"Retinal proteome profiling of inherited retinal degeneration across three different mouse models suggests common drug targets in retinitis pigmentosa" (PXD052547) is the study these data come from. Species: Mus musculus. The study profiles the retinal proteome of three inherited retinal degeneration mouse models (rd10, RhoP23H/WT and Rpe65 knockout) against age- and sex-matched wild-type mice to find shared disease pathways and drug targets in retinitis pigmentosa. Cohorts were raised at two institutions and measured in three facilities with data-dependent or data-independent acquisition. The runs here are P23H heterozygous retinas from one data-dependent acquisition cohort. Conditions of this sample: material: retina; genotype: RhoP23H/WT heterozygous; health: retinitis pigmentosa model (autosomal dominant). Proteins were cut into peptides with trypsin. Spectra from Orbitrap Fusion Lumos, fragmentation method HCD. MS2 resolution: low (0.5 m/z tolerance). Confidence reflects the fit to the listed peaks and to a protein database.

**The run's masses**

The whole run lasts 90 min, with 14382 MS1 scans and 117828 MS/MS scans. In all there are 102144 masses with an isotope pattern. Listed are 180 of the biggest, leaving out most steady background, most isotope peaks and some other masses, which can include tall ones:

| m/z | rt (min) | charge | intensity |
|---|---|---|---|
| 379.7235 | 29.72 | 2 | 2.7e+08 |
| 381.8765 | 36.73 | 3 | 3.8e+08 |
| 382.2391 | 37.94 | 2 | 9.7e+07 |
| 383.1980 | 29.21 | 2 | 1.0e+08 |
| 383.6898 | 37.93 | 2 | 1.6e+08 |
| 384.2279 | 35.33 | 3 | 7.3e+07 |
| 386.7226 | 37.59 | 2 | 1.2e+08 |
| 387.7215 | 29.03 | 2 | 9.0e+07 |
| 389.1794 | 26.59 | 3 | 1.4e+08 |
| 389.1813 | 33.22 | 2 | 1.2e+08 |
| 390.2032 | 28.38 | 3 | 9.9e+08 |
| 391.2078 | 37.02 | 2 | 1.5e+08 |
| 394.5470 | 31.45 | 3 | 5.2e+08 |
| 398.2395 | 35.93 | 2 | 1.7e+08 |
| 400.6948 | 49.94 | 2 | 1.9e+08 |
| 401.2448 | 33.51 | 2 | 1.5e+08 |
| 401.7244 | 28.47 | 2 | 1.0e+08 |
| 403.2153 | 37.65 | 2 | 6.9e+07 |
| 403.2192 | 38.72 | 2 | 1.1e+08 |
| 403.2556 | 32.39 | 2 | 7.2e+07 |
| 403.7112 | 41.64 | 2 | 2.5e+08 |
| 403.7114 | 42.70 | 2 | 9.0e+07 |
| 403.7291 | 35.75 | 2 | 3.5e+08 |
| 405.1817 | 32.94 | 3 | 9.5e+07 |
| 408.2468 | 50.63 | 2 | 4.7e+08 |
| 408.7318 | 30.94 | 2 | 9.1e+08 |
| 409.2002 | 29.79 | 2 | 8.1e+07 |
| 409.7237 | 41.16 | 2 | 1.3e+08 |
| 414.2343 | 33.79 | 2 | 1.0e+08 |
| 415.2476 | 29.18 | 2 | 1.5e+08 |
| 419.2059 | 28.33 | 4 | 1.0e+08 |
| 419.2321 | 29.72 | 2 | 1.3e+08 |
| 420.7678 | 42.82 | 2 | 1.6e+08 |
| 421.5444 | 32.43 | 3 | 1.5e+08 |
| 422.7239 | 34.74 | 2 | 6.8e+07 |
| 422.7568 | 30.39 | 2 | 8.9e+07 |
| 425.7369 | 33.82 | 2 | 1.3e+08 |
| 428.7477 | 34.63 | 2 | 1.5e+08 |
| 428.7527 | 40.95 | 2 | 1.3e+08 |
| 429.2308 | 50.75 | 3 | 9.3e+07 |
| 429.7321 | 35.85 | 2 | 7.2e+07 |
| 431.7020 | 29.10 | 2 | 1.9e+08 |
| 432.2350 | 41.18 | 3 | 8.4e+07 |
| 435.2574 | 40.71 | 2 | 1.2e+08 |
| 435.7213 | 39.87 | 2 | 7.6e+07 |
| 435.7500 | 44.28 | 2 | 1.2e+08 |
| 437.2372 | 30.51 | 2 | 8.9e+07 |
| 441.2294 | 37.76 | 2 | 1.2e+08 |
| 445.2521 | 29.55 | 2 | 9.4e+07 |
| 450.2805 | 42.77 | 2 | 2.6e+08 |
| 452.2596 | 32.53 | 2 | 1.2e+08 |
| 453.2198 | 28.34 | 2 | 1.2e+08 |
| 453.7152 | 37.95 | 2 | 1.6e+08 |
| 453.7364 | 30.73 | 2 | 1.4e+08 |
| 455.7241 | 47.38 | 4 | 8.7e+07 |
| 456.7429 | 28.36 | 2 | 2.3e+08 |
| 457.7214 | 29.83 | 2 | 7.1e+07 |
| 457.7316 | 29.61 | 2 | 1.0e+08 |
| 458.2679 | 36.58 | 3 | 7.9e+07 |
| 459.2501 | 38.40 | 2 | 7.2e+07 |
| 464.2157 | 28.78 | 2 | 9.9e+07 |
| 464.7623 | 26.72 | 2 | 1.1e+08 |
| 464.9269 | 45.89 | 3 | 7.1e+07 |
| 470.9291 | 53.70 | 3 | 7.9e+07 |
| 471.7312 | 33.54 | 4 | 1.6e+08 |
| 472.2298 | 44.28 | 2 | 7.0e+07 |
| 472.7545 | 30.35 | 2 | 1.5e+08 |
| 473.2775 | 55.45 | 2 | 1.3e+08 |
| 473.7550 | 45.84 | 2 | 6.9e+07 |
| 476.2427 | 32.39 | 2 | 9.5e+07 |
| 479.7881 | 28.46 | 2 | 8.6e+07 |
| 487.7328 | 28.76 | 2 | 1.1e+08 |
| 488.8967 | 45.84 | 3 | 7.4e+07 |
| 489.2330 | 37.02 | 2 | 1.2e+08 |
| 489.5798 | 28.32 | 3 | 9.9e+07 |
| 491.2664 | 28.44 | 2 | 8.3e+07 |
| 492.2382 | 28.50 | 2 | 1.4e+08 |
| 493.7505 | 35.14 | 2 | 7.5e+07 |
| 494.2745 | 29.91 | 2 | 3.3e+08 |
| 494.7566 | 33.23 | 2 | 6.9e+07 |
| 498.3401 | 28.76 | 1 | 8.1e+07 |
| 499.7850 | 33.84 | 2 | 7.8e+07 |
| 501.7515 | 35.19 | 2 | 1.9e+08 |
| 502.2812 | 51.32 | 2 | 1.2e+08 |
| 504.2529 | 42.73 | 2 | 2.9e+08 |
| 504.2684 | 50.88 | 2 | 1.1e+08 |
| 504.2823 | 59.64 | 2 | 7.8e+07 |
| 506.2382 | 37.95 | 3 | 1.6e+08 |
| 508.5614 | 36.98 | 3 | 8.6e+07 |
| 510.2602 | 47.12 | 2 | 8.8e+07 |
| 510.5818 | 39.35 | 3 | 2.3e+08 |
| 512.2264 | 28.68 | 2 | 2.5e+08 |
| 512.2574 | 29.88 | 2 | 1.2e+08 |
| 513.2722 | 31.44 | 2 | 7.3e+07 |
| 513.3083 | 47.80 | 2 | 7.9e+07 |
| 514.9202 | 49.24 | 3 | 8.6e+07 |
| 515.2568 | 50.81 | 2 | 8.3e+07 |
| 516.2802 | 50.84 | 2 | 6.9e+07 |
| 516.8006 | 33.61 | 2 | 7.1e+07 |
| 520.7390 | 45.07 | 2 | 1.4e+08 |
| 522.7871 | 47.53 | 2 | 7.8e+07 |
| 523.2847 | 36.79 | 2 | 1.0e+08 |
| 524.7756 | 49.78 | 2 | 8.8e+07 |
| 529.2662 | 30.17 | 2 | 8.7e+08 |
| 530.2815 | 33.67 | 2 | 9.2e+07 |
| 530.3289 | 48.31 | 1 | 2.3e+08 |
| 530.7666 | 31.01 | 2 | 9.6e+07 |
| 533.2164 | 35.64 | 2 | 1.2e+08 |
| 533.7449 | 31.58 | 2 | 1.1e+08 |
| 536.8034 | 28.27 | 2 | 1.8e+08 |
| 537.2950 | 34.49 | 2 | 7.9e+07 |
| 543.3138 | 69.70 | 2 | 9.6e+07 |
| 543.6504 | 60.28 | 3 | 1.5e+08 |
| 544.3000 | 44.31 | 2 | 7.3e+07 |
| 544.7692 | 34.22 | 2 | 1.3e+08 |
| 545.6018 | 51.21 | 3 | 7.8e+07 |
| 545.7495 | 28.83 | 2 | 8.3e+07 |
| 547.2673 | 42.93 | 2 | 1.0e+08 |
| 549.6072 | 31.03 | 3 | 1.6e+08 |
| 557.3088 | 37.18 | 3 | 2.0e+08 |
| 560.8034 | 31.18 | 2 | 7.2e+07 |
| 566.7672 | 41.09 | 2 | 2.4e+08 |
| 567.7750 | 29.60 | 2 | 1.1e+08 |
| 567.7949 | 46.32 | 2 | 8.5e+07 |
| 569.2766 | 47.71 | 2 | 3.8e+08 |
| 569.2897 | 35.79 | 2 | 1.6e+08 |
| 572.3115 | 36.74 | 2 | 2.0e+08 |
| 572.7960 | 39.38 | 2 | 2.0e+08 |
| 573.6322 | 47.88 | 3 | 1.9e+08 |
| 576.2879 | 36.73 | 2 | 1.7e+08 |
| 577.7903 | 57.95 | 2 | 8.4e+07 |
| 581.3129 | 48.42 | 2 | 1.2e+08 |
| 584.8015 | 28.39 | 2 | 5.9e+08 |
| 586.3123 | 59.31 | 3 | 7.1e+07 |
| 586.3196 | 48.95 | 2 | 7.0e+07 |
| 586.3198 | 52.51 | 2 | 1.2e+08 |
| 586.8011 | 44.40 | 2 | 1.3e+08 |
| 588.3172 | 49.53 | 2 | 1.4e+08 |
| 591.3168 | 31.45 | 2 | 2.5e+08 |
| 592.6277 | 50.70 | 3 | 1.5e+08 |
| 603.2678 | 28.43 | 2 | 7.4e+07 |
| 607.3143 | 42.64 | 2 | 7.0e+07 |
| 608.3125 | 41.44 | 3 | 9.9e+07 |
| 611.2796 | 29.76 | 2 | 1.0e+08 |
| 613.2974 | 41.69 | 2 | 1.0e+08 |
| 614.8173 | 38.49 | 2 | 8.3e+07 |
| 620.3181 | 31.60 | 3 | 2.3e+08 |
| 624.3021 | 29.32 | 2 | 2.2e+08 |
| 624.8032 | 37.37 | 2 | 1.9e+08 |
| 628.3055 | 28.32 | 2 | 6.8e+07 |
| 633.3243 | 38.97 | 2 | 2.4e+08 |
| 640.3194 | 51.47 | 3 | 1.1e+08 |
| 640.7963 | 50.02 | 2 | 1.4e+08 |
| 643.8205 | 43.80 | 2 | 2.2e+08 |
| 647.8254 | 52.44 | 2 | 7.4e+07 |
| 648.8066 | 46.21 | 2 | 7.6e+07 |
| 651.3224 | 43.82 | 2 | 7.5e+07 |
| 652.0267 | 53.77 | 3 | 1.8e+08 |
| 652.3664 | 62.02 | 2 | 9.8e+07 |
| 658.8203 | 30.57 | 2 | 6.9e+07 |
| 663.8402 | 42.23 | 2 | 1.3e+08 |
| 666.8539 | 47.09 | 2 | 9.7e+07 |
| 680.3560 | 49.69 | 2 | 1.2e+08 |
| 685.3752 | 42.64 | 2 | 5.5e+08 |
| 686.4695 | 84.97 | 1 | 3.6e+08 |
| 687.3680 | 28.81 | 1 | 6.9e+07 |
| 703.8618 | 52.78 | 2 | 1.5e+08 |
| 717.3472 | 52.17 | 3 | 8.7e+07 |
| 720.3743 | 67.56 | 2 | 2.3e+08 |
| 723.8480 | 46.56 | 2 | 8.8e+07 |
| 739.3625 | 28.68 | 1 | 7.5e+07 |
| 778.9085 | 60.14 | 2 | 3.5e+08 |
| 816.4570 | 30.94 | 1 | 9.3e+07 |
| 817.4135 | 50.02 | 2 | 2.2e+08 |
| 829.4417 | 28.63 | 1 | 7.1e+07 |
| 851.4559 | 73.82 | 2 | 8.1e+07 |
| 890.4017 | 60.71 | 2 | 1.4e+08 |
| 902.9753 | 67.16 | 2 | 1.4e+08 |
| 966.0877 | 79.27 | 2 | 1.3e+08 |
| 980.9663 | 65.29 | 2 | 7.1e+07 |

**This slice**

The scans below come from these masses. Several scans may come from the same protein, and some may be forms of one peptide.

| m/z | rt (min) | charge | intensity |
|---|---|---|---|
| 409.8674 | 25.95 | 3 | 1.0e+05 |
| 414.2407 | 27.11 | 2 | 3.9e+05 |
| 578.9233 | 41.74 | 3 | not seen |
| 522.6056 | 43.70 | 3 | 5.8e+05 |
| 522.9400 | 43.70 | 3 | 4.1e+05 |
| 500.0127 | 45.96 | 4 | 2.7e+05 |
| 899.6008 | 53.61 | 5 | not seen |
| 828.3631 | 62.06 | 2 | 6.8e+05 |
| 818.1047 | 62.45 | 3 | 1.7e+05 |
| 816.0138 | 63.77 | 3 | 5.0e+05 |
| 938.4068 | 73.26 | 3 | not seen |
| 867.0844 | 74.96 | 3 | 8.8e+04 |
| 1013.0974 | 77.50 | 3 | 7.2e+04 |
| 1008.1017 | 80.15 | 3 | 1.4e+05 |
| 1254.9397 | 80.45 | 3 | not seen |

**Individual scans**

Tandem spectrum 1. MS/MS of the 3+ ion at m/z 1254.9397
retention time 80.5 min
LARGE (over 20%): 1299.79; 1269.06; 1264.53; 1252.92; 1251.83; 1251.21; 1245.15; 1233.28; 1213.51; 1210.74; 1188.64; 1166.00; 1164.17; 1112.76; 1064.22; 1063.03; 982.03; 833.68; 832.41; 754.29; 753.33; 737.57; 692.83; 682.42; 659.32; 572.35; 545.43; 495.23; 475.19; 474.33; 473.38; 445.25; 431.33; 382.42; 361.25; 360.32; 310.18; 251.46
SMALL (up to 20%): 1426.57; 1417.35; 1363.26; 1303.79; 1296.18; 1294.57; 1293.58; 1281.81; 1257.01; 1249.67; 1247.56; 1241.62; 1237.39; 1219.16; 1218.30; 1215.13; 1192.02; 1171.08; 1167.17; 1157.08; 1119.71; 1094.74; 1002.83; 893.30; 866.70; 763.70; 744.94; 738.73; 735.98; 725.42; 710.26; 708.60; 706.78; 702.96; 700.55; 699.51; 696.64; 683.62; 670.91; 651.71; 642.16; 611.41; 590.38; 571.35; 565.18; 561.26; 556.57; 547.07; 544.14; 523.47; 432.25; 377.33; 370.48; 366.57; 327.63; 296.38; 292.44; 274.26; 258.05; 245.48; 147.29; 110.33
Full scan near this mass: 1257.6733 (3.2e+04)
Best match: HLDSSAAAIIDAPM[+15.9949]DIPGLNLSQQEYYPYVYYK at M+1 70% or HLDSSAAAIIDAPM[+15.9949]DIPGLN[+0.9840]LSQQEYYPYVYYK 5% or HLDSSAAAIIDAPM[+15.9949]DIPGLNLSQ[+0.9840]QEYYPYVYYK 5%
Protein: V-type proton ATPase subunit C 1 (Atp6v1c1, Q9Z1G3), if the peptide is right
Matched peaks (best match): y2 (310.18), y3 (473.38), y4 (572.35), y6 (832.41), y10^2+ (708.60), y17^2+ (1063.03), y18^2+ (1119.71), b6 (611.41), b7 (682.42), b8 (753.33), b8^2+ (377.33), a8 (725.42), y3 13C (474.33), b8 13C (754.29)

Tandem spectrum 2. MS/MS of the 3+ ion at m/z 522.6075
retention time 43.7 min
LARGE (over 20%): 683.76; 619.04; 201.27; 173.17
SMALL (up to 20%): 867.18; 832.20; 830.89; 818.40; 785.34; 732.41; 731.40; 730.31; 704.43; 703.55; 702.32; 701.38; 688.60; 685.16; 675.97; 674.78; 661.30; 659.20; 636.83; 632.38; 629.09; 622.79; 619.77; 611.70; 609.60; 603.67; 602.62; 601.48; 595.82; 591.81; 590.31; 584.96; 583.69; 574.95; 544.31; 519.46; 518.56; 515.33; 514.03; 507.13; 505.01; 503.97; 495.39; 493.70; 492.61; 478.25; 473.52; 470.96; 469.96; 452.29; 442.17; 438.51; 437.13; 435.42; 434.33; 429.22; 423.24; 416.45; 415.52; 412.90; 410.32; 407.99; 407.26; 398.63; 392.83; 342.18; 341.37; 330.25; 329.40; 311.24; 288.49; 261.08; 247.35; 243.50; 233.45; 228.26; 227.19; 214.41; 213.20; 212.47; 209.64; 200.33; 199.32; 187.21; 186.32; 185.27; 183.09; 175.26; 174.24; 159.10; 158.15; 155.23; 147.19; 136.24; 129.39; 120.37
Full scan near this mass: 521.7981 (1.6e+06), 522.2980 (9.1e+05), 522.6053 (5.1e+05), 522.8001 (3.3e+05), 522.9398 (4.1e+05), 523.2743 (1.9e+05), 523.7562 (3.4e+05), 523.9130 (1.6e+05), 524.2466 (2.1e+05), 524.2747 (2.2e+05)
Best match: SLEAQVAHADQQLR 99%
Protein: Nuclear mitotic apparatus protein 1 (Numa1, E9Q7G0)
Matched peaks: y1 (175.26), y6 (730.31), y7^2+ (434.33), y8^2+ (469.96), y11^2+ (619.04), y12^2+ (683.76), b2 (201.27), a2 (173.17), y12-18^2+ or y12-17^2+ (674.78), y6 13C (731.40)

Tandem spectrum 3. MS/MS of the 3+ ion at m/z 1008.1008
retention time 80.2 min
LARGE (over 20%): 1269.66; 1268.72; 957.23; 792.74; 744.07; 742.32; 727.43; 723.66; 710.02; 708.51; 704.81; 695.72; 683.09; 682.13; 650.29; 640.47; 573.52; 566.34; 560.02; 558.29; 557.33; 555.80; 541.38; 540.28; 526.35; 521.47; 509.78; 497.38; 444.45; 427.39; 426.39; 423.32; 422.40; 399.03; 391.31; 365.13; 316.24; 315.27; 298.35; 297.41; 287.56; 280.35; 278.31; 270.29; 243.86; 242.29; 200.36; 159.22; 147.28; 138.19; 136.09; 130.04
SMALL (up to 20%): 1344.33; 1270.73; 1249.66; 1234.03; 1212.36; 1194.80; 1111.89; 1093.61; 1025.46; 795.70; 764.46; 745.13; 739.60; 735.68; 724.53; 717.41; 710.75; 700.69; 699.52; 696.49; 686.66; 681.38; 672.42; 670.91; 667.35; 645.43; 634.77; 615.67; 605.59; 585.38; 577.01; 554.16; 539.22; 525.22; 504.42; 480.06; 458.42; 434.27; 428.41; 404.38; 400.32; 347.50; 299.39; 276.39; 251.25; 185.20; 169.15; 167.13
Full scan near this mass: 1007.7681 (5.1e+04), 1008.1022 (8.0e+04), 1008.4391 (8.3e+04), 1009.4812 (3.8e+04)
Best match: QWEIC[+57.0215]DDYPSLQAM[+15.9949]GWFNNEVGSMK at M+1 75% or QWEIC[+57.0215]DDYPSLQ[+0.9840]AM[+15.9949]GWFNNEVGSMK 10%
Protein: Beta-crystallin A1 (Cryba1, P02525), if the peptide is right
Matched peaks (best match): y1 (147.28), y2 (278.31), y3 (365.13), y4 (422.40), y5 (521.47), y6 (650.29), y7 (764.46), y9 (1025.46), y11 (1268.72), y12^2+ (708.51), y13^2+ (744.07), b2 (315.27), b3 (444.45), b4 (557.33), b5 (717.41), y4-18 (404.38), b3-18 (426.39), b8-17 (1093.61), b5-18 or y12-18^2+ (699.52), immonium Y (136.09), immonium W (159.22), y4 13C (423.32)

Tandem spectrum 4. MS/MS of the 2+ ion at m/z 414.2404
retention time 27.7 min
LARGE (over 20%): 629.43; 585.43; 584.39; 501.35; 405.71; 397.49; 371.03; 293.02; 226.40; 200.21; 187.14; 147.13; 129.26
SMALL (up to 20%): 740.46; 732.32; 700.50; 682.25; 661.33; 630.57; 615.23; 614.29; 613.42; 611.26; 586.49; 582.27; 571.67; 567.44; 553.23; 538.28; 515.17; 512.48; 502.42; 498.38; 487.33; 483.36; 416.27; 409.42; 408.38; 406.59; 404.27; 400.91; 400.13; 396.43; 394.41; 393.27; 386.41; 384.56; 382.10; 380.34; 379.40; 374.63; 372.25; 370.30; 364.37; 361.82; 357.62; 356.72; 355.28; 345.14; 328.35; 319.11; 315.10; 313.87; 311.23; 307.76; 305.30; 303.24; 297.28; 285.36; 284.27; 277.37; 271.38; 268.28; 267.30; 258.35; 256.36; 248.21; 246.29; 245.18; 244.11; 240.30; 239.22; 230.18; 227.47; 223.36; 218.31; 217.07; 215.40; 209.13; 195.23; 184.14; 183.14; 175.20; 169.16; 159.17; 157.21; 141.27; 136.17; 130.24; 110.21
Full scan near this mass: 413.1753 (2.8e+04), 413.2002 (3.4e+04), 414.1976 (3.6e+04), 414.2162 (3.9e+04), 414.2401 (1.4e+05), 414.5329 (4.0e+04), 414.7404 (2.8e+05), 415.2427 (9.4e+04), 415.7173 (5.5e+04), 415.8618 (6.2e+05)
Best match: SVGRPSPK 60%
Protein: USP6 N-terminal-like protein (Usp6nl, Q80XC3), if the peptide is right
Matched peaks: y1 (147.13), y5 (584.39), y7 (740.46), y7^2+ (371.03), b2 (187.14), b4 (400.13), y1-18 (129.26), b2-18 (169.16), a2 (159.17), b3 or y2 (244.11), y5^2+ or b6^2+ (293.02), y5-17 or b6-17 (567.44), y5 13C (585.43)

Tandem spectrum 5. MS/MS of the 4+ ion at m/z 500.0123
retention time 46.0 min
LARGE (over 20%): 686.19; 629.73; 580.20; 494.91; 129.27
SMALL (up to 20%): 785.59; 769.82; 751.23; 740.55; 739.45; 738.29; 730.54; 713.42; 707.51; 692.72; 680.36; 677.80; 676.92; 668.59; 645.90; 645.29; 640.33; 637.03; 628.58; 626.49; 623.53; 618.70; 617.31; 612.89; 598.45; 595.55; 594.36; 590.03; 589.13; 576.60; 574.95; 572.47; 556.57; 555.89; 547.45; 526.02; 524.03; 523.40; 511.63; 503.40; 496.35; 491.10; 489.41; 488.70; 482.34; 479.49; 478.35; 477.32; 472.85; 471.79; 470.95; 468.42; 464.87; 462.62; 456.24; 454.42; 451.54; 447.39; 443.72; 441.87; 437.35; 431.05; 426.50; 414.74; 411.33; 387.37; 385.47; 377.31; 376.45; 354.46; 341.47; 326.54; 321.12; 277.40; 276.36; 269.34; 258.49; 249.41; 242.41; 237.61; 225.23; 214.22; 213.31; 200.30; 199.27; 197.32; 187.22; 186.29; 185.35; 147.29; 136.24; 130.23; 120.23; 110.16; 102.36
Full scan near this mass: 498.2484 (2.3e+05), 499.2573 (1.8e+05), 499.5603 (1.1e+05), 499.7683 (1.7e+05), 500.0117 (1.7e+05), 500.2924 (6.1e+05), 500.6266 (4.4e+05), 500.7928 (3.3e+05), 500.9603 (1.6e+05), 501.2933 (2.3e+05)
Best match: AGEQQETASLELLKEPPR at M+1 45% or AGEQ[+0.9840]QETASLELLKEPPR 15% or AGEQQ[+0.9840]ETASLELLKEPPR 10%
The extra dalton could be deamidation or an isotope peak.
Protein: Nuclear mitotic apparatus protein 1 (Numa1, E9Q7G0), if the peptide is right
Matched peaks (best match): y3^2+ (185.35), y6 (739.45), y13^3+ (494.91), b2 (129.27), b12^2+ (629.73), b13^2+ (686.19), b13-18^2+ (676.92)

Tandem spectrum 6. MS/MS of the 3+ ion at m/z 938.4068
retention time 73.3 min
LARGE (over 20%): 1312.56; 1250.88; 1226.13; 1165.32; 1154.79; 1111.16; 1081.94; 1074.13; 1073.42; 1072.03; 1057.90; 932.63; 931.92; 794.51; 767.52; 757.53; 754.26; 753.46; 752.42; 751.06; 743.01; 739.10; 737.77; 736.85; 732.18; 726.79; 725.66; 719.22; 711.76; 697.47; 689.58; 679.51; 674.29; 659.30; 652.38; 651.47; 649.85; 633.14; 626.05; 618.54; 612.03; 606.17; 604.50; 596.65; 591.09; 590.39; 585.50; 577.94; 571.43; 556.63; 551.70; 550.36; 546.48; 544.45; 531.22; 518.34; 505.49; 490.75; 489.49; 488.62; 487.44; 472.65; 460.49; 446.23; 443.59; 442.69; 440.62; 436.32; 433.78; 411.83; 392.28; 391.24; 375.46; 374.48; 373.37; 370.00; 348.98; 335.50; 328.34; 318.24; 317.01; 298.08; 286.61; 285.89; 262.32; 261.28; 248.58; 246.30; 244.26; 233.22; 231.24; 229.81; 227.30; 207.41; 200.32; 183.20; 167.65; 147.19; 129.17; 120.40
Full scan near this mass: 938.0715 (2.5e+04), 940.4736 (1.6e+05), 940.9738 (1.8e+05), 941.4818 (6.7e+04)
Best match: not identified

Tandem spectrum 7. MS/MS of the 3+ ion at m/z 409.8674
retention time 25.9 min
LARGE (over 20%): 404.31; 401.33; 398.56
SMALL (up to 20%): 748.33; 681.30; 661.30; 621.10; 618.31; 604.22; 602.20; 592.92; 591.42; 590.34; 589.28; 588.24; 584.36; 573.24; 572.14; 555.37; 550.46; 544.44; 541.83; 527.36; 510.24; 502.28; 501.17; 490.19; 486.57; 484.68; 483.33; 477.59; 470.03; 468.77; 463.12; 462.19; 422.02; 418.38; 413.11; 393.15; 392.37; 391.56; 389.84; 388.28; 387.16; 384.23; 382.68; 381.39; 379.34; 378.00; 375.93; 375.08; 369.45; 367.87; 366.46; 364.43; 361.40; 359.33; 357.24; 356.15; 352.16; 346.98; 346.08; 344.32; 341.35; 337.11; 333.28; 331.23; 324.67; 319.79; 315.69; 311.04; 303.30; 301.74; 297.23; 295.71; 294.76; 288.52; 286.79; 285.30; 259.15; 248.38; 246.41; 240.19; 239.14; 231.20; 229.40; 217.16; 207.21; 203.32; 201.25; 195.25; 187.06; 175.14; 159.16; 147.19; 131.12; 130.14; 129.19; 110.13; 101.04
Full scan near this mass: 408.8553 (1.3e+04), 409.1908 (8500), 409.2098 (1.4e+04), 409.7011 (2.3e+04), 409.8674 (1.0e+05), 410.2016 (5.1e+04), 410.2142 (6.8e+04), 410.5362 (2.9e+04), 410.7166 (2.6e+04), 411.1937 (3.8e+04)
Best match: QKEDHQTWR 99%
Protein: Solute carrier family 12 member 5 (Slc12a5, Q91V14)
Matched peaks: y1 (175.14), y3 (462.19), y4 (590.34), y5^2+ (364.43), b2^2+ (129.19), b4 (501.17), b5-18^2+ or b5-17^2+ (311.04), prec-18^3+ (404.31), immonium H (110.13), immonium W (159.16), y3 13C (463.12), y4 13C (591.42)

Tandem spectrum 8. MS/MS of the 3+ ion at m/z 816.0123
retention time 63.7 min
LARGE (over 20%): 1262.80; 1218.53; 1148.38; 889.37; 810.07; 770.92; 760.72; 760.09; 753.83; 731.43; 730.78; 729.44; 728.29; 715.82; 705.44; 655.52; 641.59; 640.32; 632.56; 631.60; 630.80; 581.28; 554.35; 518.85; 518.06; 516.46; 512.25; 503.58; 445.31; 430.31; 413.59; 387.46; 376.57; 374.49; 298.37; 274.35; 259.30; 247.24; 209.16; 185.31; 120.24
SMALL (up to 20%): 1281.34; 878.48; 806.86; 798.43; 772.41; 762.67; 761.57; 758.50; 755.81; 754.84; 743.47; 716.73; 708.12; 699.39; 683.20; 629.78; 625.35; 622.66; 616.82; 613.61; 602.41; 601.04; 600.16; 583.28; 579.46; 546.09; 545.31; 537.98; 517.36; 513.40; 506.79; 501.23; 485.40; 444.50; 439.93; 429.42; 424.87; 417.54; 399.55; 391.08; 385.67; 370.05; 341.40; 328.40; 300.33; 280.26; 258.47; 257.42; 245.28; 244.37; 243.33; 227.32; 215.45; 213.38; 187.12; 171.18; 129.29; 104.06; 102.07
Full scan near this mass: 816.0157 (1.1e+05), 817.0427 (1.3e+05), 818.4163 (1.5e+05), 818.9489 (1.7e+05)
Best match: QPDKEFC[+57.0215]FMDEEEEDEIRV at M+1 98%
Protein: Cdc42 effector protein 4 (Cdc42ep4, Q9JM96)
Matched peaks: y2 (274.35), y3 (387.46), y4 (516.46), y5 (631.60), y6 (760.72), y10 (1262.80), b3 (341.40), y6-17 (743.47), prec-18^3+ (810.07), immonium M (104.06), immonium F (120.24), y4 13C (517.36), y5 13C (632.56), y6 13C (761.57)

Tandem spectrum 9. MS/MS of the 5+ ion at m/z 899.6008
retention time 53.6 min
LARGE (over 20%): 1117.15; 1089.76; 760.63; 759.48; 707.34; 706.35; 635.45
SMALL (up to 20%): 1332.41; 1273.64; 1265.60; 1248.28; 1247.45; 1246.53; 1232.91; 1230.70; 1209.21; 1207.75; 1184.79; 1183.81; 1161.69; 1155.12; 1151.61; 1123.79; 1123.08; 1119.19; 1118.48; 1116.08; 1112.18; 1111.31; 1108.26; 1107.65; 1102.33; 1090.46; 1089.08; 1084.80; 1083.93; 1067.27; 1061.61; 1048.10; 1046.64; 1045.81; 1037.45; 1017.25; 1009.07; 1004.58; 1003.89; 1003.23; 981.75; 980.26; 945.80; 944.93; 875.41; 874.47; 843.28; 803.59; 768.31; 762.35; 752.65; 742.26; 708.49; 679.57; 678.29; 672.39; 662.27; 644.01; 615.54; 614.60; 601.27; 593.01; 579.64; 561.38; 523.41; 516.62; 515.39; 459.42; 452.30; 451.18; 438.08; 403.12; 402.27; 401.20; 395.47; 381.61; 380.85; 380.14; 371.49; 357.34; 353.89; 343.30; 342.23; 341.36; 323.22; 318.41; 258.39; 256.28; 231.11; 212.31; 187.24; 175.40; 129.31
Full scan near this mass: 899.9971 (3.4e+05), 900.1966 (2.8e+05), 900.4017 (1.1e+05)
Best match: RADYEAPPQEAGVQC[+57.0215]SC[+57.0215]QHHAVWEEAQETLAADPTC[+57.0215]PER 98%
Protein: LBH domain containing 1 (Lbhd1, A0A087WPA0)
Matched peaks: y3 (401.20), y4 (561.38), y5 (662.27), y6 (759.48), y6^2+ (380.14), y7 (874.47), y11 (1230.70), y28^3+ (1089.76), b3 (343.30), b5 (635.45), b6 (706.35), b7 (803.59), b7^2+ (402.27), b10^2+ (579.64), b20^2+ (1161.69), b22^2+ (1246.53), b26^3+ (1003.23), a1 (129.31), b6 13C (707.34), y6 13C (760.63)

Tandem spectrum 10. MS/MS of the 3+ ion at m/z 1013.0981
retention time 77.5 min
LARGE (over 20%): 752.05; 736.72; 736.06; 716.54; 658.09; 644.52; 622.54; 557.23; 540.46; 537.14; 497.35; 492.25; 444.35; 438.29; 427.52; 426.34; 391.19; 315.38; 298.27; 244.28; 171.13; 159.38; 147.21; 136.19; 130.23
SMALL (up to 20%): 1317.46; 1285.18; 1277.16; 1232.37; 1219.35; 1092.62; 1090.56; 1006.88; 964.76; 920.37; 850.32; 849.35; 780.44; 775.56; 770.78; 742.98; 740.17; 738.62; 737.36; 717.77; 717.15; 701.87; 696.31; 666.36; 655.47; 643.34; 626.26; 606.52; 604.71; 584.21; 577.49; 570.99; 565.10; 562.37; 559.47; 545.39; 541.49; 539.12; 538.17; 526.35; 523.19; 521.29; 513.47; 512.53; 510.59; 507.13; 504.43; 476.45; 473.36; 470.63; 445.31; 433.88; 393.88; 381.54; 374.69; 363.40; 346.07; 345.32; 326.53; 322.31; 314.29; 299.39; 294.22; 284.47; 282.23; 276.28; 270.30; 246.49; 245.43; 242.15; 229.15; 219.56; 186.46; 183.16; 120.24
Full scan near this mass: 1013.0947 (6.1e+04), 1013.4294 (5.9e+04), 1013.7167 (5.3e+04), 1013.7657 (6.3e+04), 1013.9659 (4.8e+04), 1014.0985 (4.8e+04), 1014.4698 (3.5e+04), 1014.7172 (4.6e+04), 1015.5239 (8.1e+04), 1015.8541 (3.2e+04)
Best match: QWEIC[+57.0215]DDYPSLQAM[+15.9949]GWFNNEVGSM[+15.9949]K 99%
Protein: Beta-crystallin A1 (Cryba1, P02525)
Matched peaks: y1 (147.21), y2 (294.22), y4 (438.29), y6 (666.36), y7 (780.44), y12^2+ (716.54), y13^2+ (752.05), y17^2+ (964.76), b2 (315.38), b3 (444.35), b4 (557.23), b2-17 (298.27), b3-18 (426.34), immonium F (120.24), immonium Y (136.19)

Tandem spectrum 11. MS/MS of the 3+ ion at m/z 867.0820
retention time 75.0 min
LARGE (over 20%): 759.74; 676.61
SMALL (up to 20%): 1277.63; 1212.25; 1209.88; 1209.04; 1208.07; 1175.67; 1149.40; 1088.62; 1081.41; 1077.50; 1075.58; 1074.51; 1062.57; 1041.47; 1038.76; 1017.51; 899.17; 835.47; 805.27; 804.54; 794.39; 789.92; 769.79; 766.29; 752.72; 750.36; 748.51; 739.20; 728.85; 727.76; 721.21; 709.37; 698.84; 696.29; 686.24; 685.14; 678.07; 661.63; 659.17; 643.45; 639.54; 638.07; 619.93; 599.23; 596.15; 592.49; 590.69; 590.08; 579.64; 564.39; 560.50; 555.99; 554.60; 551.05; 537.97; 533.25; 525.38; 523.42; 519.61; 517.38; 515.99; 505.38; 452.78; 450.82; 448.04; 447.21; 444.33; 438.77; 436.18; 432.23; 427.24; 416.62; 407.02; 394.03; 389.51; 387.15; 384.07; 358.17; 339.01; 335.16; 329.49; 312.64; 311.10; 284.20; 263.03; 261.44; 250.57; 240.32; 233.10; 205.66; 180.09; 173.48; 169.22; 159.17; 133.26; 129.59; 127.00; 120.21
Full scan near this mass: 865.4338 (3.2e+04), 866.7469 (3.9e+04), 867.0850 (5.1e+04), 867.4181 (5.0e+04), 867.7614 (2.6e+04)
Best match: EKEFFDVWPVLM[+15.9949]GEAQ[+0.9840]PYSGPR 80% or EKEFFDVWPVLM[+15.9949]GEAQPYSGPR at M+1 15%
The extra dalton could be deamidation or an isotope peak.
Protein: Rod cGMP-specific 3',5'-cyclic phosphodiesterase subunit beta (Pde6b, P23440)
Matched peaks (best match): y3 (329.49), y6 (676.61), y6^2+ (339.01), y10 (1062.57), y14^2+ (759.74), b2^2+ (129.59), b3 (387.15), b9^2+ (590.08), b10 (1277.63), b11^2+ (696.29), b12^2+ (769.79), b2-18 (240.32), b4-17 (517.38), immonium F (120.21), immonium W (159.17)

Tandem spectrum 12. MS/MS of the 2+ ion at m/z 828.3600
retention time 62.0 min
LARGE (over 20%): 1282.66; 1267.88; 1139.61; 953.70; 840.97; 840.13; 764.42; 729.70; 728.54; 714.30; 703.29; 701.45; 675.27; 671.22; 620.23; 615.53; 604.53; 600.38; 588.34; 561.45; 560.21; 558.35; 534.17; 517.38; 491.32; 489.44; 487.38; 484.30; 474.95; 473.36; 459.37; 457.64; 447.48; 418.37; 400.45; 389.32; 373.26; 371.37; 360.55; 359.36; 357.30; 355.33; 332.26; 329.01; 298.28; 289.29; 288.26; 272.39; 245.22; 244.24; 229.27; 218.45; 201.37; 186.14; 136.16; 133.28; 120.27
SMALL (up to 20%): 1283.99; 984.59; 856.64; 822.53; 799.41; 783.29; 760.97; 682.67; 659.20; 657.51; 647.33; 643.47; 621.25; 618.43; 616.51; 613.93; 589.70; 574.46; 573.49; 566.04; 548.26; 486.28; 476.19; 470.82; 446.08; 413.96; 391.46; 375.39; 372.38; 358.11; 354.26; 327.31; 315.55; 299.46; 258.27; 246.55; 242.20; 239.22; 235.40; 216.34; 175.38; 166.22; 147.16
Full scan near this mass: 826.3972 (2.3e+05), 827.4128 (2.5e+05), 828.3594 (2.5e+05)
Best match: VEC[+57.0215]GAWIGYEHTSF 99%
Protein: Beta-crystallin A1 (Cryba1, P02525)
Matched peaks: y1 (166.22), y3 (354.26), y4 (491.32), y8 (953.70), y9 (1139.61), y11 (1267.88), y12^2+ (714.30), b2 (229.27), b3 (389.32), b5 (517.38), b6 (703.29), y4-18 (473.36), b3-18 (371.37), a2 (201.37), a4 (418.37), a5 (489.44), immonium F (120.27), immonium Y (136.16)

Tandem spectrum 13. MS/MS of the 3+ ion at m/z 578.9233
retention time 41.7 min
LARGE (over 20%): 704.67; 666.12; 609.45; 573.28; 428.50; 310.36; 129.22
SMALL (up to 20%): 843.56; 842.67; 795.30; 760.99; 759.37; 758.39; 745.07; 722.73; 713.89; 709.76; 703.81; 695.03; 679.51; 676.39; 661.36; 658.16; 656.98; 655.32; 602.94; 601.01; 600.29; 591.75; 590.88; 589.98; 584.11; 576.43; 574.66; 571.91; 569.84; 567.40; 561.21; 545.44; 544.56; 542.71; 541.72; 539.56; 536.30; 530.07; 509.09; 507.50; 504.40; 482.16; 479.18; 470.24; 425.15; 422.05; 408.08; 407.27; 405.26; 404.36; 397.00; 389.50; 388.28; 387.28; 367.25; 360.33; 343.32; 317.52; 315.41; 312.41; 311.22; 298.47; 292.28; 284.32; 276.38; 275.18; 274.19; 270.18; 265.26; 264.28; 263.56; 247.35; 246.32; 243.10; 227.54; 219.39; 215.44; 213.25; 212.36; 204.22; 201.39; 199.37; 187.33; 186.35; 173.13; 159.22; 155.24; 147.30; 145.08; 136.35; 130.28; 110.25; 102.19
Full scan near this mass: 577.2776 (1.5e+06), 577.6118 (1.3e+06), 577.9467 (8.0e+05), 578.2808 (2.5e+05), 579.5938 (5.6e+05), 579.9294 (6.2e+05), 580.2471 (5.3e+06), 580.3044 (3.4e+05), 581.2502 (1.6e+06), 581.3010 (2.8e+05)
Best match: QYILEC[+57.0215]DHHGGDYK 99%
Protein: Beta-crystallin A1 (Cryba1, P02525)
Matched peaks: y1 (147.30), y2 (310.36), y6 (676.39), y10^2+ (609.45), y11^2+ (666.12), y12^2+ (722.73), b2 (292.28), y1-18 (129.22), b2-18 (274.19), b9-18^2+ (589.98), b12-18^2+ (704.67), a2 (264.28), prec-18^3+ (573.28), immonium H (110.25), immonium Y (136.35)

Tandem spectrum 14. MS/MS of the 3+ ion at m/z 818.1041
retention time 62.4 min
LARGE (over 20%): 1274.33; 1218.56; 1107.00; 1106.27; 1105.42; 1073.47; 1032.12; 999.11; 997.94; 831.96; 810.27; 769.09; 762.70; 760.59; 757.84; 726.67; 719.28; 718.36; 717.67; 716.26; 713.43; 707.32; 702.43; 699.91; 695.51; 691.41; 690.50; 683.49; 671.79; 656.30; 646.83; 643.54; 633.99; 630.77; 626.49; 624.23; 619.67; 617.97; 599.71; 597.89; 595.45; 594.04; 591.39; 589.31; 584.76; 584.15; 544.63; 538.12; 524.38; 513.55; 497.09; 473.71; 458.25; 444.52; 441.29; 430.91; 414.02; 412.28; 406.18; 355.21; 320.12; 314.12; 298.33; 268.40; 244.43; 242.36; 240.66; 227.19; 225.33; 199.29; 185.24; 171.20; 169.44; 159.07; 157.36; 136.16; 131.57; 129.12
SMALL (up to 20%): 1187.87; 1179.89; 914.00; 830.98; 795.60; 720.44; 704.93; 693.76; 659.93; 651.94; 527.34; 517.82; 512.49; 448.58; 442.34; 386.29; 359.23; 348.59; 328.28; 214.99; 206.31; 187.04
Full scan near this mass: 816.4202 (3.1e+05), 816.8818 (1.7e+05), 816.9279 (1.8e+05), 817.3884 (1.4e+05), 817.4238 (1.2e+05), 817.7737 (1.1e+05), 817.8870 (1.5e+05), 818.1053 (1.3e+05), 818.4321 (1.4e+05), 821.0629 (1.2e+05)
Best match: LQESPAPEKGEVLGDALQLDTLK at M+1 25%
Protein: Nuclear mitotic apparatus protein 1 (Numa1, E9Q7G0), if the peptide is right
Matched peaks: y5 (589.31), y6 (717.67), y10 (1073.47), y11^2+ (594.04), y12^2+ (643.54), y19^2+ (997.94), b4 (458.25), b6 (626.49), b11^2+ (584.15), b2 or y2-18 (242.36)

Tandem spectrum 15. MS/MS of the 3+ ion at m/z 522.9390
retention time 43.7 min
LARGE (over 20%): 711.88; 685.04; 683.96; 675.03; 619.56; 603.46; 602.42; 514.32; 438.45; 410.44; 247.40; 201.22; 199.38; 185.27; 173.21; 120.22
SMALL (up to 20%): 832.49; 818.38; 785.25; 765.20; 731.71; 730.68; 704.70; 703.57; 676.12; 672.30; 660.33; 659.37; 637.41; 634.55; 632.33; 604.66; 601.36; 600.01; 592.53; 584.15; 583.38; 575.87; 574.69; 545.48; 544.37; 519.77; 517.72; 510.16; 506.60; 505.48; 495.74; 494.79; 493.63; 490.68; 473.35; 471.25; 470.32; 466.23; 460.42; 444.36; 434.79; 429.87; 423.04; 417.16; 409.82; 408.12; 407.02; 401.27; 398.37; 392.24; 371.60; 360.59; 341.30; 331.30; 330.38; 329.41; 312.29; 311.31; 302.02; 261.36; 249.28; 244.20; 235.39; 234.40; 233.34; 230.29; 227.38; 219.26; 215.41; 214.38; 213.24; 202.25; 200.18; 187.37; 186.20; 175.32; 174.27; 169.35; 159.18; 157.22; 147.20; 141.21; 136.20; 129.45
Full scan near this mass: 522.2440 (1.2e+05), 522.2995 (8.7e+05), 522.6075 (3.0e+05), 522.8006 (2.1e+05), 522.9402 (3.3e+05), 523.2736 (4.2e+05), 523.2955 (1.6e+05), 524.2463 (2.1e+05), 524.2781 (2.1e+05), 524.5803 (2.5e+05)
Compared with scan 2, the neutral mass is about 0.99 Da heavier. Shared peaks include that scan's y7^2+, y8^2+ and y12^2+.
Best match: SLEAQVAHADQQ[+0.9840]LR 65% or SLEAQVAHADQ[+0.9840]QLR 20%
Too few site-determining ions to place the modification firmly.
Protein: Nuclear mitotic apparatus protein 1 (Numa1, E9Q7G0)
Matched peaks (best match): y3 (417.16), y5 (660.33), y7^2+ (434.79), y8^2+ (470.32), y9^2+ (519.77), y11^2+ (619.56), y12^2+ (683.96), b4 (401.27), a2 (173.21), b2 or b4^2+ (201.22)

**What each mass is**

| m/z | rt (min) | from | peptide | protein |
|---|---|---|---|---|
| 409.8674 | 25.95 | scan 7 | QKEDHQTWR | Slc12a5 |
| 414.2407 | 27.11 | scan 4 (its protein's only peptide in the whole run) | SVGRPSPK (uncertain) | Usp6nl, if the peptide is right (rests on one peptide) |
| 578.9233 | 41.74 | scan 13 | QYILEC[+57.0215]DHHGGDYK | Cryba1 |
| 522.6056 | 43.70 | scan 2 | SLEAQVAHADQQLR | Numa1 |
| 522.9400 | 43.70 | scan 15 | SLEAQVAHADQQ[+0.9840]LR (site uncertain) | Numa1 |
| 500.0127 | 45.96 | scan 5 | AGEQQETASLELLKEPPR at M+1 (only a guess) | Numa1, if the peptide is right |
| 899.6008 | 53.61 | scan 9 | RADYEAPPQEAGVQC[+57.0215]SC[+57.0215]QHHAVWEEAQETLAADPTC[+57.0215]PER | Lbhd1 |
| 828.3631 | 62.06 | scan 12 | VEC[+57.0215]GAWIGYEHTSF | Cryba1 |
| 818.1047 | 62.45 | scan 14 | LQESPAPEKGEVLGDALQLDTLK at M+1 (only a guess) | Numa1, if the peptide is right |
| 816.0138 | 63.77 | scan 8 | QPDKEFC[+57.0215]FMDEEEEDEIRV at M+1 | Cdc42ep4 |
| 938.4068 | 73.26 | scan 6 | unknown | - |
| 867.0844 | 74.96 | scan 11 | EKEFFDVWPVLM[+15.9949]GEAQ[+0.9840]PYSGPR (uncertain) | Pde6b |
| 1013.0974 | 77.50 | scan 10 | QWEIC[+57.0215]DDYPSLQAM[+15.9949]GWFNNEVGSM[+15.9949]K | Cryba1 |
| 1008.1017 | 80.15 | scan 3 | QWEIC[+57.0215]DDYPSLQAM[+15.9949]GWFNNEVGSMK at M+1 (uncertain) | Cryba1, if the peptide is right |
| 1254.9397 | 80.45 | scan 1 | HLDSSAAAIIDAPM[+15.9949]DIPGLNLSQQEYYPYVYYK at M+1 (uncertain) | Atp6v1c1, if the peptide is right |

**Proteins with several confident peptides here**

- Scans 10, 12 and 13: 3 peptides of Beta-crystallin A1 (Cryba1, P02525). These scans cover residues 51-64, 121-145 and 163-176 of its 198 residues. Scan 3 may belong here too.